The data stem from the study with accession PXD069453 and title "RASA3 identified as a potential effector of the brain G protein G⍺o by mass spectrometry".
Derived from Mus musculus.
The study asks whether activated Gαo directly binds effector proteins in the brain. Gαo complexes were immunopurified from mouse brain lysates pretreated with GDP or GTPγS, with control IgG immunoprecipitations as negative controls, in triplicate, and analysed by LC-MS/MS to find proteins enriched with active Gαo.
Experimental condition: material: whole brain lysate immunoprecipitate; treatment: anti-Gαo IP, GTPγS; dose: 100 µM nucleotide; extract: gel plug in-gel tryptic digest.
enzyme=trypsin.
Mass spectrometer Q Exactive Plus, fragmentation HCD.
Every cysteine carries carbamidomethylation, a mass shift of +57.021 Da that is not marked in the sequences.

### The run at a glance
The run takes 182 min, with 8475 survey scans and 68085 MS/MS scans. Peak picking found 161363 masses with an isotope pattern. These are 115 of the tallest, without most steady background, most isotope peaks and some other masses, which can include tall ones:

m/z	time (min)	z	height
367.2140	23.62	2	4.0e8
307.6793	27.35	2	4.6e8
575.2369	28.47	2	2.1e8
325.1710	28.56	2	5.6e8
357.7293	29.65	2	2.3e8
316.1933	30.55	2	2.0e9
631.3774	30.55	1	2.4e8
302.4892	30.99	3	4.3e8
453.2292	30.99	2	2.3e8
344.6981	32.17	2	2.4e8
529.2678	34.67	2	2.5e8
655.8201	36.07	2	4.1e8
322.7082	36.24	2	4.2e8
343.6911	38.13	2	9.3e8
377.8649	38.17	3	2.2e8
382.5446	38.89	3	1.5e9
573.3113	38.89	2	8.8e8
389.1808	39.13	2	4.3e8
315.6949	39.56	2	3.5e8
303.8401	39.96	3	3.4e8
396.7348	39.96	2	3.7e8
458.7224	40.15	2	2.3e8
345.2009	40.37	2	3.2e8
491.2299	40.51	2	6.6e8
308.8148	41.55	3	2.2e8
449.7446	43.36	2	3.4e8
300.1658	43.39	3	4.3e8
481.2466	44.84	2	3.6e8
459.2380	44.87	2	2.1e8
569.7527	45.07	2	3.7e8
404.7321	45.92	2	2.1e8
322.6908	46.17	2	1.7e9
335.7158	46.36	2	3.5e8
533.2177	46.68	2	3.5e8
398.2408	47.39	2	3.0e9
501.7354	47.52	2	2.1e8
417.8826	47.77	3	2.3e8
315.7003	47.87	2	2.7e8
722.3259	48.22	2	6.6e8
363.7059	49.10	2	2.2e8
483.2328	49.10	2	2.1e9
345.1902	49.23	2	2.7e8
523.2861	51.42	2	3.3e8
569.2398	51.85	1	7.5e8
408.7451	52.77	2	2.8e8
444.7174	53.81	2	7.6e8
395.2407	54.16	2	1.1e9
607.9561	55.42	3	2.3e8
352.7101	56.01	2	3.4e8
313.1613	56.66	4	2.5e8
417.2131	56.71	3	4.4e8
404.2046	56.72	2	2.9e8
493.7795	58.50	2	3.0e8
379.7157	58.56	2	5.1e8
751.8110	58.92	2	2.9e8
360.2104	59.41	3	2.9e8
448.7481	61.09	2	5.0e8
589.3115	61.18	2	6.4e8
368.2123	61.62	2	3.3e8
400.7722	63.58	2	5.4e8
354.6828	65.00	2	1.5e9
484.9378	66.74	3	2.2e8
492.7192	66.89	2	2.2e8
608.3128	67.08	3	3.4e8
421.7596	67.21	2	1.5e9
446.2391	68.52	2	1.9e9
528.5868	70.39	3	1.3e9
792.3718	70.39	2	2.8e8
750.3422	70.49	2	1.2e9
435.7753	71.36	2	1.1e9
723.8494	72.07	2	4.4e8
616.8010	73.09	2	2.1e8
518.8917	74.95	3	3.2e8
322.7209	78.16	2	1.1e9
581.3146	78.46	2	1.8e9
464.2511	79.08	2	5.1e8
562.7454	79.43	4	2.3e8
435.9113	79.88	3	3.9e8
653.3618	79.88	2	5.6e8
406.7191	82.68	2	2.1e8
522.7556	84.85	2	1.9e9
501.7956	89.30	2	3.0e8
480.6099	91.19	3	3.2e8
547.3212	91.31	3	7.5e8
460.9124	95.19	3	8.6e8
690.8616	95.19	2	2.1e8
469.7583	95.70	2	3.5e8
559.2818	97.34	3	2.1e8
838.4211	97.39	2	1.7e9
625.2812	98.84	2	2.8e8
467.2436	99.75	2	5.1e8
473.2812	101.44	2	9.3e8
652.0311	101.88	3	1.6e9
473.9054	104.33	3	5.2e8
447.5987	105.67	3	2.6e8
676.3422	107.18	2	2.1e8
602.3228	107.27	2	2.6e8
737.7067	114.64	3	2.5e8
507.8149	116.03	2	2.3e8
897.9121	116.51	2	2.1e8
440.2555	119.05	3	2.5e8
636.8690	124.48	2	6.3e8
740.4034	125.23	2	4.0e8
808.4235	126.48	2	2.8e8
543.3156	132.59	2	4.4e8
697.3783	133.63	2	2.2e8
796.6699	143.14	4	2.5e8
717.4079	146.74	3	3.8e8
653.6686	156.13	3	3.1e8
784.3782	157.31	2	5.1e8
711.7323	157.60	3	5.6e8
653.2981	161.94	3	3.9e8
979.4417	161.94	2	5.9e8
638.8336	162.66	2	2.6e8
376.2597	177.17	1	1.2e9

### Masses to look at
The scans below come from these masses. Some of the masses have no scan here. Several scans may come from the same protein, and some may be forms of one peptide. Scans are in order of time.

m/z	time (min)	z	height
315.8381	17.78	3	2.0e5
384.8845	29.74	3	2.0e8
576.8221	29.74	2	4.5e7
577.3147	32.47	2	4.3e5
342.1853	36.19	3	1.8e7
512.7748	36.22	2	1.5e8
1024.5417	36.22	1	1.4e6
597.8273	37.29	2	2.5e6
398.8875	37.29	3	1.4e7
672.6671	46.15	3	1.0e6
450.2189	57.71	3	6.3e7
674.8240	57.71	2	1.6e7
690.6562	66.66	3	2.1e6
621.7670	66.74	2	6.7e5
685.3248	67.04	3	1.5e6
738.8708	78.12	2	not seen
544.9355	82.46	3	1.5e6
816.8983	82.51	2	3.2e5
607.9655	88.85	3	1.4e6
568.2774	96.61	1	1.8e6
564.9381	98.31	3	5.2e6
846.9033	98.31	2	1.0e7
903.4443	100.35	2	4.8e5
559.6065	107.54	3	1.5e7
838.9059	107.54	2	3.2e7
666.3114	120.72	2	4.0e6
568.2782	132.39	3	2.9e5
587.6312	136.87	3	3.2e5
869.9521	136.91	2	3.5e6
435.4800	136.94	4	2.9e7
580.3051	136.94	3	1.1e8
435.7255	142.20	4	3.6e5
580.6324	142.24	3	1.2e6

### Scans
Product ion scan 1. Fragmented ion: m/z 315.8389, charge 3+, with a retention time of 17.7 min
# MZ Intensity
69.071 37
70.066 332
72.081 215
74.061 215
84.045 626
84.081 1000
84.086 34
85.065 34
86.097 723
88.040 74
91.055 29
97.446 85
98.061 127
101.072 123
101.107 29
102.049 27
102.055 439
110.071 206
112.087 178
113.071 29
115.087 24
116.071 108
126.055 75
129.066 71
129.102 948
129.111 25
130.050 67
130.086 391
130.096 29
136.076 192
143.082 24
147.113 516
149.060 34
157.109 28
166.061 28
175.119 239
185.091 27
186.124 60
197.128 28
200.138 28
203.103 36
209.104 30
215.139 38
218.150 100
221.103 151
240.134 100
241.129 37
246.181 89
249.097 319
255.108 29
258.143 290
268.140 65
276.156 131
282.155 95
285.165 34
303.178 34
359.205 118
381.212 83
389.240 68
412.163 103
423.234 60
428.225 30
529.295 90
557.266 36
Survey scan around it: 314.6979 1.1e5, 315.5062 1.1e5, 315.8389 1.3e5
Peak labels: y1 2+ at 74.061, Imm-E-H2O at 84.045, Imm-K-NH3 at 84.081, Imm-L/I at 86.097, Imm-Q at 101.072, Imm-K at 101.107, Imm-E at 102.055, Imm-R-NH3 at 112.087, a1 at 116.071, y1-H2O at 129.102, y1-NH3 at 130.086, y1 at 147.113, y2-H2O at 258.143, y2 at 276.156, b2-H2O at 282.155, y3 at 389.240, b3 at 428.225, b4 at 557.266
Sequence: [+42.0106]-TRQELEK
Est. probability: 0.80
Protein: Myosin-10 (Myh10, Q61879), if the peptide is right

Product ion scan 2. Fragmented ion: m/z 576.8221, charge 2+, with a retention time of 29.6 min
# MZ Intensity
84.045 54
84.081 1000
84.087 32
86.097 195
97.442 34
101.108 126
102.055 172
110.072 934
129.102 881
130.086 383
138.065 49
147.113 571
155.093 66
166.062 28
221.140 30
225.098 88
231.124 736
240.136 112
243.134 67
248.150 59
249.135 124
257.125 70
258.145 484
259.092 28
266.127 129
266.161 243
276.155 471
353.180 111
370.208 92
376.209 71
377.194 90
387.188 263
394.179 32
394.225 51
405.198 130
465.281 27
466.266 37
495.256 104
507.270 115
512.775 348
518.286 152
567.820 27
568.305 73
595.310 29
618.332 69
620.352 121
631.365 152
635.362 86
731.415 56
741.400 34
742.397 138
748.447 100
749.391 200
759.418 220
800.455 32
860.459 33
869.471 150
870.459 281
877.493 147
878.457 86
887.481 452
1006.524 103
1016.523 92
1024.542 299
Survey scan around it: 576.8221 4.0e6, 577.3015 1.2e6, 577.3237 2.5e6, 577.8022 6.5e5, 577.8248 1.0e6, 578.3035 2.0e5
Peak labels: Imm-E-H2O at 84.045, Imm-K-NH3 at 84.081, Imm-L/I at 86.097, a1 at 101.108, Imm-E at 102.055, Imm-H at 110.072, y1-H2O at 129.102, y1-NH3 at 130.086, y1 at 147.113, internal-LE at 243.134, b2-H2O at 248.150, b2-NH3 at 249.135, internal-QQ at 257.125, y2-H2O at 258.145, internal-EE at 259.092, internal-HQ at 266.127, b2 at 266.161, y2 at 276.155, internal-QQL at 370.208, b3-H2O at 376.209, b3-NH3 at 377.194, y3-H2O at 387.188, y3 at 405.198, b8-NH3 2+ at 495.256, internal-HQQL at 507.270, y8 2+ at 512.775, y4 at 518.286, precursor-H2O 2+ at 567.820, precursor-NH3 2+ at 568.305, b5-NH3 at 618.332, y5 at 631.365, b5 at 635.362, b6-NH3 at 731.415, y6-NH3 at 742.397, b6 at 748.447, y6 at 759.418, b7-NH3 at 860.459, y7-H2O at 869.471, y7-NH3 at 870.459, b7 at 877.493, y7 at 887.481, b8 at 1006.524, y8 at 1024.542
Sequence: KHQQLLEEK
Est. probability: 0.99
Protein: Myosin-10 (Myh10, Q61879)

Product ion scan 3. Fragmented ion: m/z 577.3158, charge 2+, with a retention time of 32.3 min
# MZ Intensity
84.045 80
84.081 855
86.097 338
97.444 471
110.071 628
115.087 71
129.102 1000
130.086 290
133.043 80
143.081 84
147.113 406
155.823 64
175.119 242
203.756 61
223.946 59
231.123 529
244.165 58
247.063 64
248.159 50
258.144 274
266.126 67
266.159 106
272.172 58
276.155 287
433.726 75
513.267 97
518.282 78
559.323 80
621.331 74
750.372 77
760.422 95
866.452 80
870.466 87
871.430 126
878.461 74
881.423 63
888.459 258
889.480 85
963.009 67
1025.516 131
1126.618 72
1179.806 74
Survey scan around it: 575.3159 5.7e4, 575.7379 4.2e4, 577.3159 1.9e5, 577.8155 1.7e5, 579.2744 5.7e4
Compared with scan 2, this peptide measures about 0.99 Da heavier. The peaks in common include that scan's b2, y1, y2 and y4. Shifted by that mass, divided by the ion's charge: scan 2's b7 to 878.461, y6 to 760.422, y7 to 888.459, y8 to 1025.516, y8 2+ to 513.267.
Peak labels: Imm-E-H2O at 84.045, Imm-K-NH3 at 84.081, Imm-L/I at 86.097, Imm-H at 110.071, y1-H2O at 129.102, y1-NH3 at 130.086, y1 at 147.113, y2-H2O at 258.144, internal-HQ at 266.126, b2 at 266.159, y2 at 276.155, y8 2+ at 513.267, y4 at 518.282, y6 at 760.422, y7-H2O at 870.466, y7-NH3 at 871.430, b7 at 878.461, y7 at 888.459, y8 at 1025.516
Sequence: KHQQ[+0.9840]LLEEK
Est. probability: 0.75
Next best: KHQ[+0.9840]QLLEEK (0.20)
Protein: Myosin-10 (Myh10, Q61879)

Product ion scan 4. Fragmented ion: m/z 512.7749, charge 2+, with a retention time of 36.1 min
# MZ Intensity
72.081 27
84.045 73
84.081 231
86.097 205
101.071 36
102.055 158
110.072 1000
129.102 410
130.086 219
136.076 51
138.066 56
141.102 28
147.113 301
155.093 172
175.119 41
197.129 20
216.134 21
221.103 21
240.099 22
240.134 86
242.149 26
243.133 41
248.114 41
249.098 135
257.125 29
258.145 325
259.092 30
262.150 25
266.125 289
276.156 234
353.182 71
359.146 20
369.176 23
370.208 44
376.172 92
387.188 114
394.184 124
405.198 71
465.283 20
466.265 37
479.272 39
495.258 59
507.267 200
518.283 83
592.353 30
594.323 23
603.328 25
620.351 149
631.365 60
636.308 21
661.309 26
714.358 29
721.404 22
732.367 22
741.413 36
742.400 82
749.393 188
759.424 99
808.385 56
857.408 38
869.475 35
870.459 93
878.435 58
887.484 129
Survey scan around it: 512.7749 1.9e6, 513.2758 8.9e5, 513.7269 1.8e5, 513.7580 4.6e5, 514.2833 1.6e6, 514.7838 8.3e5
Relative to scan 2, this peptide measures about 128.09 Da lighter. The peaks in common include that scan's y1, y2, y3, y4, y5, y6 and y7. Shifted by that mass: scan 2's b5 to 507.267 (b4 here), b6 to 620.351 (b5 here), b7 to 749.393 (b6 here), b8 to 878.435 (b7 here).
Peak labels: Imm-E-H2O at 84.045, Imm-K-NH3 at 84.081, Imm-L/I at 86.097, Imm-Q at 101.071, Imm-E at 102.055, Imm-H at 110.072, y1-H2O at 129.102, y1-NH3 at 130.086, y1 at 147.113, internal-QL at 242.149, internal-LE at 243.133, b2-H2O at 248.114, b2-NH3 at 249.098, internal-QQ at 257.125, y2-H2O at 258.145, internal-EE at 259.092, b2 at 266.125, y2 at 276.156, internal-QQL at 370.208, b3-H2O at 376.172, y3-H2O at 387.188, b3 at 394.184, y3 at 405.198, a4 at 479.272, b4 at 507.267, y4 at 518.283, a5 at 592.353, b5-NH3 at 603.328, b5 at 620.351, y5 at 631.365, a6 at 721.404, b6-NH3 at 732.367, y6-H2O at 741.413, y6-NH3 at 742.400, b6 at 749.393, y6 at 759.424, y7-H2O at 869.475, y7-NH3 at 870.459, b7 at 878.435, y7 at 887.484
Sequence: HQQLLEEK
Est. probability: 0.99
Protein: Myosin-10 (Myh10, Q61879)

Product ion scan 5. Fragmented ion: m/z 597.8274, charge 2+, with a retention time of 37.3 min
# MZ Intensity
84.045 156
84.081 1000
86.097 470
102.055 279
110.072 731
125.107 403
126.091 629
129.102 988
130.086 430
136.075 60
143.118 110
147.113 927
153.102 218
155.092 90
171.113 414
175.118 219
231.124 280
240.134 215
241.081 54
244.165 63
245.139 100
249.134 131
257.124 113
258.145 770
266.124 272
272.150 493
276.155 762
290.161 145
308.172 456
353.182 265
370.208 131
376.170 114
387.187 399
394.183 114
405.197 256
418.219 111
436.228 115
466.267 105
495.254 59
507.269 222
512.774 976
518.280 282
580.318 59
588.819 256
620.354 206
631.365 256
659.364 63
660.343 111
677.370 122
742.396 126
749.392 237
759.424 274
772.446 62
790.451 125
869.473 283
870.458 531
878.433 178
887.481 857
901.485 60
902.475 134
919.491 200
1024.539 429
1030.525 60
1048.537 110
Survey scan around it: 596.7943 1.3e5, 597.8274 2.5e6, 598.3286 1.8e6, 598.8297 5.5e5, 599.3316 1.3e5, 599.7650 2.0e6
Compared with scan 2, this peptide measures about 42.01 Da heavier. Shared peaks include that scan's y2, y3, y4, y5, y6, y7, y8 and y8 2+. Shifted by that mass: scan 2's b2 to 308.172, b5 to 677.370, b6 to 790.451, b7 to 919.491, b8 to 1048.537.
Peak labels: Imm-E-H2O at 84.045, Imm-K-NH3 at 84.081, Imm-L/I at 86.097, Imm-E at 102.055, Imm-H at 110.072, y1-H2O at 129.102, y1-NH3 at 130.086, a1 at 143.118, y1 at 147.113, b1 at 171.113, internal-QQ at 257.124, y2-H2O at 258.145, internal-HQ at 266.124, y2 at 276.155, b2-H2O at 290.161, b2 at 308.172, internal-QQL at 370.208, y3-H2O at 387.187, internal-HQQ at 394.183, y3 at 405.197, b3-H2O at 418.219, b3 at 436.228, internal-HQQL at 507.269, y8 2+ at 512.774, y4 at 518.280, precursor-H2O 2+ at 588.819, y5 at 631.365, b5-H2O at 659.364, b5-NH3 at 660.343, b5 at 677.370, y6-NH3 at 742.396, y6 at 759.424, b6-H2O at 772.446, b6 at 790.451, y7-H2O at 869.473, y7-NH3 at 870.458, y7 at 887.481, b7-H2O at 901.485, b7-NH3 at 902.475, b7 at 919.491, y8 at 1024.539, b8-H2O at 1030.525, b8 at 1048.537
Sequence: [+42.0106]-KHQQLLEEK
Est. probability: 0.90
Protein: Myosin-10 (Myh10, Q61879)

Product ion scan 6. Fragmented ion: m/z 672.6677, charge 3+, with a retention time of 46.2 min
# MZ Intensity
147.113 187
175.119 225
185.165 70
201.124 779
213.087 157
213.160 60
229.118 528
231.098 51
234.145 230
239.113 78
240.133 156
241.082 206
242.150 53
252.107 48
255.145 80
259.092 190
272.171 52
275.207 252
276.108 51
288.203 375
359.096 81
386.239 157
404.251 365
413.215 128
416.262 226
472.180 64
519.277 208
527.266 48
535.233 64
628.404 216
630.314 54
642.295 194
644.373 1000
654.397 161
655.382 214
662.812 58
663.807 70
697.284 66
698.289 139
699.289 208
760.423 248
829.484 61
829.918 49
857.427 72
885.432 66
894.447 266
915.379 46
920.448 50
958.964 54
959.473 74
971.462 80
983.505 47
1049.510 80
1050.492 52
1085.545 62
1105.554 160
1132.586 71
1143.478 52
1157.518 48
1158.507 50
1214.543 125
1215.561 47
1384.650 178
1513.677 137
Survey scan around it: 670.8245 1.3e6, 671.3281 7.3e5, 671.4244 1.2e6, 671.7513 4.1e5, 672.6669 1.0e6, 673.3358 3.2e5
Peak labels: y1 at 147.113, a2 at 201.124, b2 at 229.118, y2 at 275.207, y3-H2O at 386.239, y3 at 404.251, y4 at 519.277, y5-NH3 at 630.314, y6 at 760.423, y13 2+ at 829.918, y14-H2O 2+ at 885.432, y14 2+ at 894.447, y15 2+ at 958.964, y15 2+ isotope at 959.473, b9 at 1143.478
Sequence: VEEEEERNQILQN[+0.9840]EKK
Est. probability: 0.99
Protein: Myosin-10 (Myh10, Q61879)

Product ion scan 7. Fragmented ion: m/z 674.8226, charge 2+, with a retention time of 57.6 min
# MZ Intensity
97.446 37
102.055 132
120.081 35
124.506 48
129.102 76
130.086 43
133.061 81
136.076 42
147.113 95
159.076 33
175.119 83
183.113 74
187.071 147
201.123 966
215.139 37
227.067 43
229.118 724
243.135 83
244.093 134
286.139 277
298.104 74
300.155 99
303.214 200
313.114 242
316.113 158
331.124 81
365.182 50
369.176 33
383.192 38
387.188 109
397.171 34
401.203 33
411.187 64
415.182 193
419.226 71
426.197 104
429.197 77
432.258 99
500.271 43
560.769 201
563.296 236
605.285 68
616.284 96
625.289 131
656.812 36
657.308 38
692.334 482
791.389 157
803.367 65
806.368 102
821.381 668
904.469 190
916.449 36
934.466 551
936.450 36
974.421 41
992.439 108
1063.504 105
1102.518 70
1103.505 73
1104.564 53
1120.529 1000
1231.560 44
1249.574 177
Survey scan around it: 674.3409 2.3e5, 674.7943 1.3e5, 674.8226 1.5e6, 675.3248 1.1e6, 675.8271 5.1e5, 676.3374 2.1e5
Peak labels: Imm-E at 102.055, y1-H2O at 129.102, y1-NH3 at 130.086, y1 at 147.113, internal-EG-CO at 159.076, internal-EG at 187.071, a2 at 201.123, internal-EL-CO at 215.139, b2 at 229.118, internal-EL at 243.135, b3 at 286.139, internal-EGE-H2O at 298.104, internal-GEL at 300.155, y2 at 303.214, internal-EGE at 316.113, a4 at 387.188, b4-H2O at 397.171, b4 at 415.182, internal-EGEL at 429.197, y3 at 432.258, y9 2+ at 560.769, y4 at 563.296, y10-H2O 2+ at 616.284, y10 2+ at 625.289, b6 at 657.308, y5 at 692.334, y6-H2O at 803.367, y6 at 821.381, y7-H2O at 916.449, y7 at 934.466, y8 at 1063.504, y9-H2O at 1102.518, y9-NH3 at 1103.505, y9 at 1120.529, y10-H2O at 1231.560, y10 at 1249.574
Sequence: VEGELEEMERK
Est. probability: 0.99
Protein: Myosin-10 (Myh10, Q61879)

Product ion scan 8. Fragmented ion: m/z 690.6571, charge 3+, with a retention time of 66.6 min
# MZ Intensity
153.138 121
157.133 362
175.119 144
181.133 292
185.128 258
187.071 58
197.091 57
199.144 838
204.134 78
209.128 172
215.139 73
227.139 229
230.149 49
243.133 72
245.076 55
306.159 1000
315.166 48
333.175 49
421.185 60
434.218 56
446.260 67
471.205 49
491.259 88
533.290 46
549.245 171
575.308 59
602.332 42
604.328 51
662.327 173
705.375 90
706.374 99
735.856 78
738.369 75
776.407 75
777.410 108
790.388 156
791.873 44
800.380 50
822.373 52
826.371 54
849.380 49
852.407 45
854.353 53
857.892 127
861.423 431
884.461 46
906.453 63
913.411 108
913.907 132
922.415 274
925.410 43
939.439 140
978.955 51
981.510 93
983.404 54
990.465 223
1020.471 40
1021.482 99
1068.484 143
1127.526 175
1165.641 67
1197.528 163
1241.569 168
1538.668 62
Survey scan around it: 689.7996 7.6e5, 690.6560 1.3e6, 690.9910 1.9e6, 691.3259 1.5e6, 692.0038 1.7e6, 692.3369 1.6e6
Peak labels: y1 at 175.119, a2 at 199.144, b2-H2O at 209.128, internal-LE-CO at 215.139, b2 at 227.139, internal-TK at 230.149, internal-LE at 243.133, internal-ED at 245.076, y2 at 306.159, y3 at 421.185, b4 at 471.205, y4 at 549.245, y5 at 662.327, y12 2+ at 735.856, y6 at 790.388, y13-NH3 2+ at 791.873, y13 2+ at 800.380, y14-NH3 2+ at 849.380, y14 2+ at 857.892, y7 at 861.423, y15-H2O 2+ at 913.411, y15-NH3 2+ at 913.907, y15 2+ at 922.415, y16 2+ at 978.955, y8 at 990.465, y9 at 1127.526, y10 at 1241.569
Sequence: [+42.0106]-ALEDETKNHEAQIQDMR
Est. probability: 0.85
Protein: Myosin-10 (Myh10, Q61879)

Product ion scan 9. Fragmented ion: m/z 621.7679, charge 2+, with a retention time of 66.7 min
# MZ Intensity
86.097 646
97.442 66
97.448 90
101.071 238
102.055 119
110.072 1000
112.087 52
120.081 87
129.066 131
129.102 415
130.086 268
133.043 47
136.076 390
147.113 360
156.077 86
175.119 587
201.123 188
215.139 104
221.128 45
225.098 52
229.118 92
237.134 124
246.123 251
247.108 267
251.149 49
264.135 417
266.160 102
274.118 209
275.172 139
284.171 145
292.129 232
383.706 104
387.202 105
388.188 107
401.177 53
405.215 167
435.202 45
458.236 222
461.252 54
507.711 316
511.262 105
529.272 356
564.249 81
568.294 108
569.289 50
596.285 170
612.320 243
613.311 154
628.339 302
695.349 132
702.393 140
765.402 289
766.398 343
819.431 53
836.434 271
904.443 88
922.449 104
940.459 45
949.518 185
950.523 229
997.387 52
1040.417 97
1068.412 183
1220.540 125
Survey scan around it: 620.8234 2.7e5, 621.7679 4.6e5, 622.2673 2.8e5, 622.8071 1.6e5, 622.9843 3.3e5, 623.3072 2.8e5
Peak labels: Imm-L/I at 86.097, Imm-E at 102.055, Imm-R-NH3 at 112.087, y1 at 175.119, a2 at 201.123, b2 at 229.118, y3 at 435.202, y8 2+ at 507.711, y4 at 564.249, y8-NH3 at 997.387, a9 at 1040.417, b9 at 1068.412
Sequence: VEGELEEMER with a sodium ion in place of a proton (+21.982 Da); the site is not settled
Est. probability: 0.25
Protein: Myosin-10 (Myh10, Q61879), if the peptide is right

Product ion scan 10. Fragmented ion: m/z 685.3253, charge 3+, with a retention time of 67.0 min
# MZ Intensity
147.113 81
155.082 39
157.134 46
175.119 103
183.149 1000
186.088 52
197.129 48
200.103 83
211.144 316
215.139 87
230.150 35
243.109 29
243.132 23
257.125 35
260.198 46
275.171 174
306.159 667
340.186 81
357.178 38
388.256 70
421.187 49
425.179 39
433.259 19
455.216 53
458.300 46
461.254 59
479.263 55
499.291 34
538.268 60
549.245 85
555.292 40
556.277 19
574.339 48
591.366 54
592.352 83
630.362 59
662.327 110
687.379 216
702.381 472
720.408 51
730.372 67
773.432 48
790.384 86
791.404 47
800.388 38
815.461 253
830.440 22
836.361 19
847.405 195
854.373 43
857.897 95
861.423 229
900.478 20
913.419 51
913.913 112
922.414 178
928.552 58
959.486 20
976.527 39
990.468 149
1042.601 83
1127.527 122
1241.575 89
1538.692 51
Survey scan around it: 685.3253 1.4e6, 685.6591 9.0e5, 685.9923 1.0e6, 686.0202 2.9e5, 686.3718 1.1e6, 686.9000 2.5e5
Against scan 8, this peptide measures about 16.00 Da lighter. Shared peaks include scan 8's y6, y7, y8, y9, y10, y13 2+, y14 2+ and y15 2+. Moved by the same mass: scan 8's b2 to 211.144, b4 to 455.216.
Peak labels: y1 at 175.119, a2 at 183.149, internal-AQ at 200.103, b2 at 211.144, internal-LE-CO at 215.139, internal-TK at 230.150, internal-LE at 243.132, y2 at 306.159, b3 at 340.186, internal-IQD at 357.178, y3 at 421.187, b4 at 455.216, y4 at 549.245, y5 at 662.327, y6 at 790.384, y13 2+ at 800.388, y14 2+ at 857.897, y7 at 861.423, y15-H2O 2+ at 913.419, y15-NH3 2+ at 913.913, y15 2+ at 922.414, y8 at 990.468, y9 at 1127.527, y10 at 1241.575
Sequence: [+26.0157]-ALEDETKNHEAQIQDMR
Est. probability: 0.85
Protein: Myosin-10 (Myh10, Q61879)

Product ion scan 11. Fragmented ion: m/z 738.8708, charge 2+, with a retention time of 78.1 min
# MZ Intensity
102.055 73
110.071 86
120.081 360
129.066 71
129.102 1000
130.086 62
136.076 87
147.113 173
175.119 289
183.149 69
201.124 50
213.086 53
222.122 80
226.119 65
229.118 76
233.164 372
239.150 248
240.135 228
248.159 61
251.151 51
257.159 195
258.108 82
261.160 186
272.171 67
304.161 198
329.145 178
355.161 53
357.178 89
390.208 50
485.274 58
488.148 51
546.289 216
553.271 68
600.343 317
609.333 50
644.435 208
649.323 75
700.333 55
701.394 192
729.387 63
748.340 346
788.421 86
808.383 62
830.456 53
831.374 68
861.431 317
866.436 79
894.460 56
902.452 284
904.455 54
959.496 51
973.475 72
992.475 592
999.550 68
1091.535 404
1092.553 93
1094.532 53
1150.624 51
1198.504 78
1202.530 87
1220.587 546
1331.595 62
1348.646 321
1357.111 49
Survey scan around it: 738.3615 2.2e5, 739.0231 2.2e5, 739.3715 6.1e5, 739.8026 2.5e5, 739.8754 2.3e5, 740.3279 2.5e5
Peak labels: Imm-E at 102.055, y1 at 175.119, internal-IS at 201.124, internal-EV at 229.118, b2-H2O at 239.150, b2-NH3 at 240.135, b2 at 257.159, internal-QE at 258.108, y2 at 304.161, internal-QEV at 357.178, b4 at 485.274, y4 at 546.289, b6 at 729.387, y6 at 748.340, y7 at 861.431, y8 at 992.475, y9 at 1091.535, y10 at 1220.587, y11-NH3 at 1331.595, y11 at 1348.646
Sequence: KQEVMISDLEER
Est. probability: 0.99
Protein: Myosin-10 (Myh10, Q61879)

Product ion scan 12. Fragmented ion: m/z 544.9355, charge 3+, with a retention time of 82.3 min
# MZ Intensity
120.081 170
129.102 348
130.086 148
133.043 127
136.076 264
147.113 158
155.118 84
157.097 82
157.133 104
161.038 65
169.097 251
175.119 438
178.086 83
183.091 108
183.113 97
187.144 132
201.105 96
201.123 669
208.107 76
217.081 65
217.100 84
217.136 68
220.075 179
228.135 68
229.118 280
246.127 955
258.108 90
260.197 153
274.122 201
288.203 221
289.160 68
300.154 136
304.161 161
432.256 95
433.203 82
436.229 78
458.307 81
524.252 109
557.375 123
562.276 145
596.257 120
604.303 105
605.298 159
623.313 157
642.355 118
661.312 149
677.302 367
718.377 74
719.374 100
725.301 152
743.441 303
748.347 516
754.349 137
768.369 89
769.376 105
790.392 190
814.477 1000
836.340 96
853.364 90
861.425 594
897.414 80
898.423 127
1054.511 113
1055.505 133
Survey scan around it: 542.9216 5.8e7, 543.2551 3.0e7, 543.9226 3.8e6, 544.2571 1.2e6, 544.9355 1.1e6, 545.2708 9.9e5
Relative to scan 11, the neutral mass is about 156.06 Da heavier. The peaks in common include scan 11's y1, y2, y6 and y7.
Peak labels: y1 at 175.119, y2 at 304.161, y3 at 433.203, b5-H2O at 623.313, y5 at 661.312, y6 at 748.347, b6-H2O at 754.349, y7 at 861.425
Sequence: [+42.0106]-NKQEVMISDLEER
Est. probability: 0.85
Protein: Myosin-10 (Myh10, Q61879)

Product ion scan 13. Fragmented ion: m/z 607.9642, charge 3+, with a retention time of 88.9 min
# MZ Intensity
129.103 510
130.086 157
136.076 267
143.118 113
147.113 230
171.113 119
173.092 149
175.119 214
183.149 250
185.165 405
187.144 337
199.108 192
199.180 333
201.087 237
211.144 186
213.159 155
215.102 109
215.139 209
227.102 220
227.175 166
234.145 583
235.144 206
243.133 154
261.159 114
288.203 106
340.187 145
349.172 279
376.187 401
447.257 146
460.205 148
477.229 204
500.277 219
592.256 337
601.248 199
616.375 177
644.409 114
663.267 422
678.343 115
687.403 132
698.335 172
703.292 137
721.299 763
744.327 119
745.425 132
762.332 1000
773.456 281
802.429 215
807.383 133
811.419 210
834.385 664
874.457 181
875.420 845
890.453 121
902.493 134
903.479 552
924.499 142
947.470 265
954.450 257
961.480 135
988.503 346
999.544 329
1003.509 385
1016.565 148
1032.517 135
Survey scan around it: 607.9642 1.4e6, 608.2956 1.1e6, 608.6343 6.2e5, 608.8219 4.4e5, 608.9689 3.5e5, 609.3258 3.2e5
Peak labels: y1-H2O at 129.103, y1-NH3 at 130.086, y1 at 147.113, y2 at 234.145, y3 at 349.172, y4-NH3 at 460.205, y4 at 477.229, y5 at 592.256, b5 at 663.267, b6-CH4SO at 698.335, y6-H2O at 703.292, y6 at 721.299, b6-H2O at 744.327, b6 at 762.332, b7-CH4SO at 811.419, y7 at 834.385, b7 at 875.420, b8-CH4SO at 924.499, y8 at 947.470, b8 at 988.503
Sequence: KM[+15.9949]EEEVLLLEDQN[+0.9840]SK
Est. probability: 0.98
Protein: Myosin-10 (Myh10, Q61879)

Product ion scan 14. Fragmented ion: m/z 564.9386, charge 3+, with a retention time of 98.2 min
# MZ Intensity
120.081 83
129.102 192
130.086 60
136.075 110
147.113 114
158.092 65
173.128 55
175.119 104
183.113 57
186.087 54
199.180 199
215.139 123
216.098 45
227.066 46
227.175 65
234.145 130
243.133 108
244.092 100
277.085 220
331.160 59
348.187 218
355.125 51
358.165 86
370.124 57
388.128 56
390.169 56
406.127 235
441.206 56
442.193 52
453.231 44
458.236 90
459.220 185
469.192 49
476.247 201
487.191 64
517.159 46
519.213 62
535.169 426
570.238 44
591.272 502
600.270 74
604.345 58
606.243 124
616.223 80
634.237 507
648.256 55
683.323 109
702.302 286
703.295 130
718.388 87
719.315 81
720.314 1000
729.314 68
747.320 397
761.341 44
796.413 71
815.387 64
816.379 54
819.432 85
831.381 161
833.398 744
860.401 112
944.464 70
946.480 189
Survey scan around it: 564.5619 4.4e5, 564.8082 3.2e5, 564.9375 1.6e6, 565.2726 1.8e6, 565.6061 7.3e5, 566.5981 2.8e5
Peak labels: y1-H2O at 129.102, y1-NH3 at 130.086, y1 at 147.113, internal-LL-CO at 199.180, internal-LE-CO at 215.139, internal-DQ-CO at 216.098, internal-LL at 227.175, y2 at 234.145, internal-LE at 243.133, internal-DQ at 244.092, b2 at 277.085, y3-NH3 at 331.160, y3 at 348.187, b3 at 406.127, y4-H2O at 458.236, y4-NH3 at 459.220, y4 at 476.247, b4-H2O at 517.159, b4 at 535.169, b5-CH4SO at 570.238, y5 at 591.272, a5 at 606.243, b5-H2O at 616.223, b5 at 634.237, b6-CH4SO at 683.323, y6-H2O at 702.302, y6 at 720.314, b6-H2O at 729.314, b6 at 747.320, b7-CH4SO at 796.413, y7-H2O at 815.387, y7-NH3 at 816.379, y7 at 833.398, b7 at 860.401, y8 at 946.480
Sequence: M[+15.9949]EEEVLLLEDQNSK
Est. probability: 0.99
Protein: Myosin-10 (Myh10, Q61879)

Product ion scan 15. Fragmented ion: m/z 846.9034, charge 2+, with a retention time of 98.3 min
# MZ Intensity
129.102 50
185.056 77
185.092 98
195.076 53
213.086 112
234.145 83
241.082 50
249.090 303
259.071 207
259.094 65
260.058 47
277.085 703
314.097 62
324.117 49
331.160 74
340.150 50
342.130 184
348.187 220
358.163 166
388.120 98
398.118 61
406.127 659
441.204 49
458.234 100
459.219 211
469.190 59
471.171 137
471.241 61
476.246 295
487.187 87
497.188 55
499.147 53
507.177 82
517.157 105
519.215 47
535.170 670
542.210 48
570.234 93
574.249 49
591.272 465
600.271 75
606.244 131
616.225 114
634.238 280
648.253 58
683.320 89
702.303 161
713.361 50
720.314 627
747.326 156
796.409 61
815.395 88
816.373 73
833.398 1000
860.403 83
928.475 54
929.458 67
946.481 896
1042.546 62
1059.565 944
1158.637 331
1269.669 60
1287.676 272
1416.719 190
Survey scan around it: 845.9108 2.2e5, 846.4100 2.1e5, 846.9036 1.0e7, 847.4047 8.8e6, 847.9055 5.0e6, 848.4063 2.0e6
Same neutral mass as scan 14, at another charge and at about the same time. The peaks in common include scan 14's b7, y2, y3, y4, y5, y6, y7 and y8.
Peak labels: y1-H2O at 129.102, b2-CH4SO at 213.086, y2 at 234.145, internal-EE-H2O at 241.082, a2 at 249.090, b2-H2O at 259.071, internal-EE at 259.094, b2 at 277.085, y3-NH3 at 331.160, internal-EEV-H2O at 340.150, b3-CH4SO at 342.130, y3 at 348.187, internal-EEV at 358.163, b3-H2O at 388.120, b3 at 406.127, y4-H2O at 458.234, y4-NH3 at 459.219, b4-CH4SO at 471.171, internal-EEVL at 471.241, y4 at 476.246, a4 at 507.177, b4-H2O at 517.157, b4 at 535.170, y5-NH3 at 574.249, y5 at 591.272, a5 at 606.244, b5-H2O at 616.225, b5 at 634.238, b6-CH4SO at 683.320, y6-H2O at 702.303, y6 at 720.314, b6 at 747.326, b7-CH4SO at 796.409, y7-H2O at 815.395, y7-NH3 at 816.373, y7 at 833.398, b7 at 860.403, y8-H2O at 928.475, y8-NH3 at 929.458, y8 at 946.481, y9-NH3 at 1042.546, y9 at 1059.565, y10 at 1158.637, y11-H2O at 1269.669, y11 at 1287.676, y12 at 1416.719
Sequence: M[+15.9949]EEEVLLLEDQNSK
Est. probability: 0.99
Protein: Myosin-10 (Myh10, Q61879)

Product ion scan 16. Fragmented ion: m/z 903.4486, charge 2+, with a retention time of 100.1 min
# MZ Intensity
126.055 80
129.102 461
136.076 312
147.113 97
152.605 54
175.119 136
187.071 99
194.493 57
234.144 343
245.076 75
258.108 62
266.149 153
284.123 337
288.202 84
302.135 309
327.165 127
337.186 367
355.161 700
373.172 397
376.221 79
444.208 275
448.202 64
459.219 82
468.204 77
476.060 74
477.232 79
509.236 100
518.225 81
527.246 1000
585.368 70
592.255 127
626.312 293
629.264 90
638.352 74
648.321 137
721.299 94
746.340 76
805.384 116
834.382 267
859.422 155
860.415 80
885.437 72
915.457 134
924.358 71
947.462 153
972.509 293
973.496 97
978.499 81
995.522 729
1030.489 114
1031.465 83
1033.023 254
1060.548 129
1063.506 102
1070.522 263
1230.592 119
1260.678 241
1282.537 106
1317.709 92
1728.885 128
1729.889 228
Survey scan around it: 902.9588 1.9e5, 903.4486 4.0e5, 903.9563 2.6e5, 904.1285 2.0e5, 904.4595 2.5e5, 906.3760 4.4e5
Relative to scan 13, the neutral mass is about 15.99 Da lighter. The peaks in common include scan 13's y1, y2, y4, y5, y6, y7 and y8. Shifted by that mass: that scan's b6 to 746.340, b7 to 859.422, b8 to 972.509.
Peak labels: y1-H2O at 129.102, y1 at 147.113, y2 at 234.144, y4-H2O at 459.219, y4 at 477.232, b4 at 518.225, y5 at 592.255, b5-H2O at 629.264, y6 at 721.299, b6 at 746.340, y7 at 834.382, b7 at 859.422, y8 at 947.462, b8 at 972.509, y9 at 1060.548
Sequence: KMEEEVLLLEDQ[+0.9840]NSK
Est. probability: 0.55
Next best: KMEEEVLLLEDQN[+0.9840]SK (0.45)
Protein: Myosin-10 (Myh10, Q61879)

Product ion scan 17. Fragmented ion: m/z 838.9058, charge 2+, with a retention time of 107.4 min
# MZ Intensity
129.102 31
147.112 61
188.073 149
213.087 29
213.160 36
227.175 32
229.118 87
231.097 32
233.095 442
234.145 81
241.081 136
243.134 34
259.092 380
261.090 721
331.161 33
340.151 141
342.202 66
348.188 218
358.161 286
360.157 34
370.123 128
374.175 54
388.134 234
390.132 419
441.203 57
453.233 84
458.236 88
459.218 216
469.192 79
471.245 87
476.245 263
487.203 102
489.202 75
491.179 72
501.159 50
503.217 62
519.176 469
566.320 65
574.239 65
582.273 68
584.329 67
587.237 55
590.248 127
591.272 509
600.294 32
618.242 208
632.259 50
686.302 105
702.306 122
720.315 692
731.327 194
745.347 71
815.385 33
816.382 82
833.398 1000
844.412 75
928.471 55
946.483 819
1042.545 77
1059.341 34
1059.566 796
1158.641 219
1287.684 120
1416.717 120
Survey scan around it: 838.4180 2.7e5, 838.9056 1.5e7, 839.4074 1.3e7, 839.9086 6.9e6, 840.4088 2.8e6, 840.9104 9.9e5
Compared with scan 15, the neutral mass is about 16.00 Da lighter. Recurring here: scan 15's y5, y6, y7, y8, y9, y10, y11 and y12. Moved by the same mass: scan 15's b2 to 261.090, b3 to 390.132, b4 to 519.176, b5 to 618.242, b6 to 731.327.
Peak labels: y1-H2O at 129.102, y1 at 147.112, internal-VL at 213.160, internal-LL at 227.175, internal-EV at 229.118, internal-EE-CO at 231.097, a2 at 233.095, y2 at 234.145, internal-EE-H2O at 241.081, internal-LE at 243.134, internal-EE at 259.092, b2 at 261.090, y3-NH3 at 331.161, internal-EEV-H2O at 340.151, internal-EVL at 342.202, y3 at 348.188, internal-EEV at 358.161, internal-EEE-H2O at 370.123, internal-EEE at 388.134, b3 at 390.132, y4-H2O at 458.236, y4-NH3 at 459.218, internal-EEVL at 471.245, y4 at 476.245, internal-EEEV at 487.203, a4 at 491.179, b4-H2O at 501.159, b4 at 519.176, a5 at 590.248, y5 at 591.272, b5 at 618.242, y6-H2O at 702.306, y6 at 720.315, b6 at 731.327, y7-H2O at 815.385, y7 at 833.398, b7 at 844.412, y8-H2O at 928.471, y8 at 946.483, y9-NH3 at 1042.545, y9 at 1059.566, y10 at 1158.641, y11 at 1287.684, y12 at 1416.717
Sequence: MEEEVLLLEDQNSK
Est. probability: 0.99
Protein: Myosin-10 (Myh10, Q61879)

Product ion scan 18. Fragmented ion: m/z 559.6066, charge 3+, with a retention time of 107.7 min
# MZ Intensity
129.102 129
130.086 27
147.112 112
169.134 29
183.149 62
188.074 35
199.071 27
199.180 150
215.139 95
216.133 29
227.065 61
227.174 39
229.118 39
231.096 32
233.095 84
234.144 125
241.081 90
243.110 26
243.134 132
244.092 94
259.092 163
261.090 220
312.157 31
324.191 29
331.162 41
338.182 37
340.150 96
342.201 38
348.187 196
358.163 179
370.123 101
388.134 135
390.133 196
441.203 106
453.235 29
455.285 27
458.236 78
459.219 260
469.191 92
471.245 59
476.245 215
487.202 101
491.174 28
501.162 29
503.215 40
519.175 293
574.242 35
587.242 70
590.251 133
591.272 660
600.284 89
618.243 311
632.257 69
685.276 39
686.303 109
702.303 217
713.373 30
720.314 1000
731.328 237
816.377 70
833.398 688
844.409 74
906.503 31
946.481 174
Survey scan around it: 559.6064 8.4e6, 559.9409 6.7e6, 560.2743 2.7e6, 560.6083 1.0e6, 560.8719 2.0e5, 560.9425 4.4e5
Same neutral mass as scan 17, in a different charge state and at about the same time. The peaks in common include scan 17's y1, y2, y3, y4, y5, y6, y7 and y8.
Peak labels: y1-H2O at 129.102, y1-NH3 at 130.086, y1 at 147.112, internal-LL-CO at 199.180, internal-LE-CO at 215.139, y2-H2O at 216.133, internal-LL at 227.174, internal-EV at 229.118, internal-EE-CO at 231.096, a2 at 233.095, y2 at 234.144, internal-EE-H2O at 241.081, internal-QN at 243.110, internal-LE at 243.134, internal-DQ at 244.092, internal-EE at 259.092, b2 at 261.090, internal-EVL-H2O at 324.191, y3-NH3 at 331.162, internal-EVL at 342.201, y3 at 348.187, internal-EEE-H2O at 370.123, internal-EEE at 388.134, b3 at 390.133, internal-EVLL at 455.285, y4-H2O at 458.236, y4-NH3 at 459.219, internal-EEVL at 471.245, y4 at 476.245, internal-EEEV at 487.202, b4-H2O at 501.162, b4 at 519.175, y5-NH3 at 574.242, a5 at 590.251, y5 at 591.272, b5 at 618.243, y6-H2O at 702.303, y6 at 720.314, b6 at 731.328, y7-NH3 at 816.377, y7 at 833.398, b7 at 844.409, y8 at 946.481
Sequence: MEEEVLLLEDQNSK
Est. probability: 0.99
Protein: Myosin-10 (Myh10, Q61879)

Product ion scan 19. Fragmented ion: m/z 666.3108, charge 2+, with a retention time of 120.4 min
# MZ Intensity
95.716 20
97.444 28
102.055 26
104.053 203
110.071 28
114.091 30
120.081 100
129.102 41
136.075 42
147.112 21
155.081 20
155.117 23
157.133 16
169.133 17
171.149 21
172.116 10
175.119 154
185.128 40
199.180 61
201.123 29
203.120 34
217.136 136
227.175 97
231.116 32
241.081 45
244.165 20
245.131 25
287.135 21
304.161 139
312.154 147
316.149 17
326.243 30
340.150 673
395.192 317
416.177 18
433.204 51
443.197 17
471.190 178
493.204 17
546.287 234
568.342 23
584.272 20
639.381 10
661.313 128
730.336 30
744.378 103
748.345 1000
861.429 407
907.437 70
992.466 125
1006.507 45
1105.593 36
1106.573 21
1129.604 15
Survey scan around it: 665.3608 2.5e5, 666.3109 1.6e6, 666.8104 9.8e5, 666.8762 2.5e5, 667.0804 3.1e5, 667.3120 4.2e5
Relative to scan 11, this peptide measures about 145.12 Da lighter. The peaks in common include that scan's y1, y2, y4, y6, y7 and y8. Moved by the same mass: that scan's b4 to 340.150 (b3 here), b6 to 584.272 (b5 here).
Peak labels: Imm-E at 102.055, Imm-M at 104.053, y1 at 175.119, internal-IS at 201.123, internal-VM-CO at 203.120, internal-MI-CO at 217.136, internal-VM at 231.116, b2 at 241.081, internal-MI at 245.131, y2-NH3 at 287.135, y2 at 304.161, a3 at 312.154, internal-ISD at 316.149, b3 at 340.150, y3-NH3 at 416.177, y3 at 433.204, a4 at 443.197, b4 at 471.190, y4 at 546.287, b5 at 584.272, y5 at 661.313, y6-H2O at 730.336, y6 at 748.345, y7 at 861.429, y8 at 992.466
Sequence: [-17.0265]-QEVMISDLEER
Est. probability: 0.99
Protein: Myosin-10 (Myh10, Q61879)

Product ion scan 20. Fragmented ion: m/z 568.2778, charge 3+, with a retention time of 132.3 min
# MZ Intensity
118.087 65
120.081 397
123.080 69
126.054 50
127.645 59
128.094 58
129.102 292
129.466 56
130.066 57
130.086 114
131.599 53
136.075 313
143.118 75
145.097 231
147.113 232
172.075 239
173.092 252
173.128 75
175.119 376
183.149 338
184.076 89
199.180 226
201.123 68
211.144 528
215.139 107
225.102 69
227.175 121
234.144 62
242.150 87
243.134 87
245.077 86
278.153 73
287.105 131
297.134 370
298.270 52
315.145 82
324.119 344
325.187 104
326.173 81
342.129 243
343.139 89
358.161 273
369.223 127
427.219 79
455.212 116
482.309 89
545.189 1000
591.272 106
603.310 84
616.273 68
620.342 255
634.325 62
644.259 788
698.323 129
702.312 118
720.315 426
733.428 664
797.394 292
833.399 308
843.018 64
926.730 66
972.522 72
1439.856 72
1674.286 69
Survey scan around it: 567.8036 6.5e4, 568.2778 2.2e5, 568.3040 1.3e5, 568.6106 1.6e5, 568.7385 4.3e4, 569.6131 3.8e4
Relative to scan 18, the neutral mass is about 26.01 Da heavier. The peaks in common include scan 18's y1, y2, y5, y6 and y7. Moved by the same mass: scan 18's b2 to 287.105, b4 to 545.189, b5 to 644.259.
Peak labels: y1-H2O at 129.102, a1 at 130.066, y1-NH3 at 130.086, y1 at 147.113, y2 at 234.144, b2 at 287.105, internal-EEV at 358.161, b4 at 545.189, y5 at 591.272, b5 at 644.259, y6 at 720.315, y7 at 833.399
Sequence: [+26.0157]-MEEEVLLLEDQNSK
Est. probability: 0.90
Protein: Myosin-10 (Myh10, Q61879)

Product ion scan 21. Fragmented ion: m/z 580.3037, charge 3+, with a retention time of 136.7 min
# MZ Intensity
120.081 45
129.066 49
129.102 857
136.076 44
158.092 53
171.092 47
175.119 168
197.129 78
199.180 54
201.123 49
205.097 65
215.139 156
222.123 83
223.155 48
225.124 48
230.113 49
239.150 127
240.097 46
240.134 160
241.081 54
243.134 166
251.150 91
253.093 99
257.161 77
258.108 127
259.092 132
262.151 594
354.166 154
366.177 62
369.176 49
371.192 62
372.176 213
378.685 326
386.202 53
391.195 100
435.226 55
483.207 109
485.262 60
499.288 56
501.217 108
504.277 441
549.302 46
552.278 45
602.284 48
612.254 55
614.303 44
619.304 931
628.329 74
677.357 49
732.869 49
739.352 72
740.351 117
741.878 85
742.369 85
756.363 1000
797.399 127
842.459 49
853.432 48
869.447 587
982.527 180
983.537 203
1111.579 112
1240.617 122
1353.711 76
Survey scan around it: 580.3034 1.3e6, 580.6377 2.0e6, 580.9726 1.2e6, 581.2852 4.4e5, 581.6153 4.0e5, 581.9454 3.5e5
Peak labels: b2-H2O 2+ at 120.081, y1-NH3 at 158.092, y1 at 175.119, internal-EL-CO at 215.139, internal-LH-CO at 223.155, internal-EL-H2O at 225.124, internal-QE-CO at 230.113, b2-H2O at 239.150, internal-QE-H2O at 240.097, b2-NH3 at 240.134, internal-EE-H2O at 241.081, internal-EL at 243.134, internal-LH at 251.150, internal-HD at 253.093, b2 at 257.161, internal-QE at 258.108, internal-EE at 259.092, y2 at 262.151, internal-ELE-H2O at 354.166, internal-LHD at 366.177, b3-NH3 at 369.176, internal-QEL at 371.192, internal-ELE at 372.176, y6 2+ at 378.685, b3 at 386.202, y3 at 391.195, y7 2+ at 435.226, internal-LEEI at 485.262, b4 at 499.288, internal-ELEE at 501.217, y4 at 504.277, y5-NH3 at 602.284, y5 at 619.304, b5 at 628.329, y11 2+ at 677.357, y12-H2O 2+ at 732.869, b6-NH3 at 740.351, y12 2+ at 741.878, y6 at 756.363, b7-NH3 at 853.432, y7 at 869.447, y8 at 982.527, b8 at 983.537, y9 at 1111.579, y10 at 1240.617, y11 at 1353.711
Sequence: KQELEEILHDLESR
Est. probability: 0.99
Protein: Myosin-10 (Myh10, Q61879)

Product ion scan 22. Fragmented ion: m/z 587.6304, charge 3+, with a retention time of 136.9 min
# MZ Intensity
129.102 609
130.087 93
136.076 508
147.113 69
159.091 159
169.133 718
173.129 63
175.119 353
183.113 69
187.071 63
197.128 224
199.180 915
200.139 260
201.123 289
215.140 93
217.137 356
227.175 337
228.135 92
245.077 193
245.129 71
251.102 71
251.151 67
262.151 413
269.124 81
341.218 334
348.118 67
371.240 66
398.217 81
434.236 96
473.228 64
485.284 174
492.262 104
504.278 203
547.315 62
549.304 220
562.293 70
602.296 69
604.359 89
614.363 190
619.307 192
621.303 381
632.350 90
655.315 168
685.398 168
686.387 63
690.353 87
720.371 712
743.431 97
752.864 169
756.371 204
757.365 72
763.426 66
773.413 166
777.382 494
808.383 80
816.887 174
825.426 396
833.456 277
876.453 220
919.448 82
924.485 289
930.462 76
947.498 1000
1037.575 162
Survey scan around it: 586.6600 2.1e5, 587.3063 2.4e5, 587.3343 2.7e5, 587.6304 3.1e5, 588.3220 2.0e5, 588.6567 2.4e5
Peak labels: y1 at 175.119, y2-NH3 at 245.129, y2 at 262.151, y4 at 504.278, y5 at 619.307, y12 2+ at 752.864, y6 at 756.371, y13-NH3 2+ at 808.383, y13 2+ at 816.887
Sequence: KQELEEILHDLESR with a sodium ion in place of a proton (+21.982 Da); the site is not settled
Est. probability: 0.40
Protein: Myosin-10 (Myh10, Q61879), if the peptide is right

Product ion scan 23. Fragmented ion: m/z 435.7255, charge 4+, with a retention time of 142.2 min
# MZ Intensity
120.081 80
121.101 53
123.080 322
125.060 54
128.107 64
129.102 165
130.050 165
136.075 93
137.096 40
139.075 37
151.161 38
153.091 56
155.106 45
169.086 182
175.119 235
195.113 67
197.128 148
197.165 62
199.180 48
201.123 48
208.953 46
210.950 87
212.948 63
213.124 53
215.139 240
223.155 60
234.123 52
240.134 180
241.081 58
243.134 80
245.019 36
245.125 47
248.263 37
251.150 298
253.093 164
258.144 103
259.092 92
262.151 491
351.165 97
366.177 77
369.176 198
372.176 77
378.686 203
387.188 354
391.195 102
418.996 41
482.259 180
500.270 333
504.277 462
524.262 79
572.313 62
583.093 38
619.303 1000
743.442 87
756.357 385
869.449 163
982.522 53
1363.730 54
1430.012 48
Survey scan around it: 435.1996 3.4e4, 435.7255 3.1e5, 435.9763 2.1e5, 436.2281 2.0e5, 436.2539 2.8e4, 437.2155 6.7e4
Compared with scan 21, this peptide measures about 0.98 Da heavier. The peaks in common include that scan's y2, y3, y4, y5, y6, y6 2+, y7 and y8. Shifted by that mass: scan 21's b2 to 258.144, b3 to 387.188, b4 to 500.270.
Peak labels: y1 at 175.119, internal-EL-CO at 215.139, internal-LH-CO at 223.155, b2-H2O at 240.134, internal-Q[+0.9840]E-H2O at 241.081, internal-EL at 243.134, y2-NH3 at 245.125, internal-LH at 251.150, internal-HD at 253.093, b2 at 258.144, internal-Q[+0.9840]E at 259.092, y2 at 262.151, internal-LHD at 366.177, b3-H2O at 369.176, internal-Q[+0.9840]EL at 372.176, y6 2+ at 378.686, b3 at 387.188, y3 at 391.195, b4-H2O at 482.259, b4 at 500.270, y4 at 504.277, y5 at 619.303, y6 at 756.357, y7 at 869.449, y8 at 982.522
Sequence: KQ[+0.9840]ELEEILHDLESR
Est. probability: 0.98
Protein: Myosin-10 (Myh10, Q61879)

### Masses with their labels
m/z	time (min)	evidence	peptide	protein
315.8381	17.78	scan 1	[+42.0106]-TRQELEK (uncertain)	Myh10, if the peptide is right
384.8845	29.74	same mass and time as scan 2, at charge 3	KHQQLLEEK	Myh10
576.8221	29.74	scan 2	KHQQLLEEK	Myh10
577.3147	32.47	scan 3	KHQQ[+0.9840]LLEEK (site uncertain)	Myh10
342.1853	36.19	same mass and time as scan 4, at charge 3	HQQLLEEK	Myh10
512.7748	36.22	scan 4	HQQLLEEK	Myh10
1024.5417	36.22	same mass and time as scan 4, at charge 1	HQQLLEEK	Myh10
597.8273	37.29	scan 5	[+42.0106]-KHQQLLEEK	Myh10
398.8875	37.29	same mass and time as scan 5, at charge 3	[+42.0106]-KHQQLLEEK	Myh10
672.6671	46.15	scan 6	VEEEEERNQILQN[+0.9840]EKK	Myh10
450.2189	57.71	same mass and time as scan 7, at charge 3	VEGELEEMERK	Myh10
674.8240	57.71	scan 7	VEGELEEMERK	Myh10
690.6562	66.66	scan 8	[+42.0106]-ALEDETKNHEAQIQDMR	Myh10
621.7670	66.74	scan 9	VEGELEEMER with a sodium ion in place of a proton (+21.982 Da); the site is not settled (only a guess)	Myh10, if the peptide is right
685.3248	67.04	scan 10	[+26.0157]-ALEDETKNHEAQIQDMR	Myh10
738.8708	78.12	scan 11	KQEVMISDLEER	Myh10
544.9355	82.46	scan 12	[+42.0106]-NKQEVMISDLEER	Myh10
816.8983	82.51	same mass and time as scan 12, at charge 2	[+42.0106]-NKQEVMISDLEER	Myh10
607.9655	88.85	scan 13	KM[+15.9949]EEEVLLLEDQN[+0.9840]SK	Myh10
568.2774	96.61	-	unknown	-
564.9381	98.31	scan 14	M[+15.9949]EEEVLLLEDQNSK	Myh10
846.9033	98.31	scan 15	M[+15.9949]EEEVLLLEDQNSK	Myh10
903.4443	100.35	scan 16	KMEEEVLLLEDQ[+0.9840]NSK (site uncertain)	Myh10
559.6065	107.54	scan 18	MEEEVLLLEDQNSK	Myh10
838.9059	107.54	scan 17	MEEEVLLLEDQNSK	Myh10
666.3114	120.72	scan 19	[-17.0265]-QEVMISDLEER	Myh10
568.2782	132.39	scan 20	[+26.0157]-MEEEVLLLEDQNSK	Myh10
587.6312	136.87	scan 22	KQELEEILHDLESR with a sodium ion in place of a proton (+21.982 Da); the site is not settled (only a guess)	Myh10, if the peptide is right
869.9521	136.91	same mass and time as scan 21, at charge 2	KQELEEILHDLESR	Myh10
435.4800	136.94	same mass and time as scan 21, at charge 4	KQELEEILHDLESR	Myh10
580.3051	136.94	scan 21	KQELEEILHDLESR	Myh10
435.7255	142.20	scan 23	KQ[+0.9840]ELEEILHDLESR	Myh10
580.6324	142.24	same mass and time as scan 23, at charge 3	KQ[+0.9840]ELEEILHDLESR	Myh10

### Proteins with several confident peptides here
- Scans 2, 3, 4, 5, 6, 7, 8, 10, 11, 12, 13, 14, 15, 16, 17, 18, 19, 20, 21 and 23: 11 peptides of Myosin-10 (Myh10, Q61879). These scans cover residues 871-889, 917-946, 982-996, 1030-1042 and 1182-1198 of its 1976 residues. Scans 1, 9 and 22 may belong here too.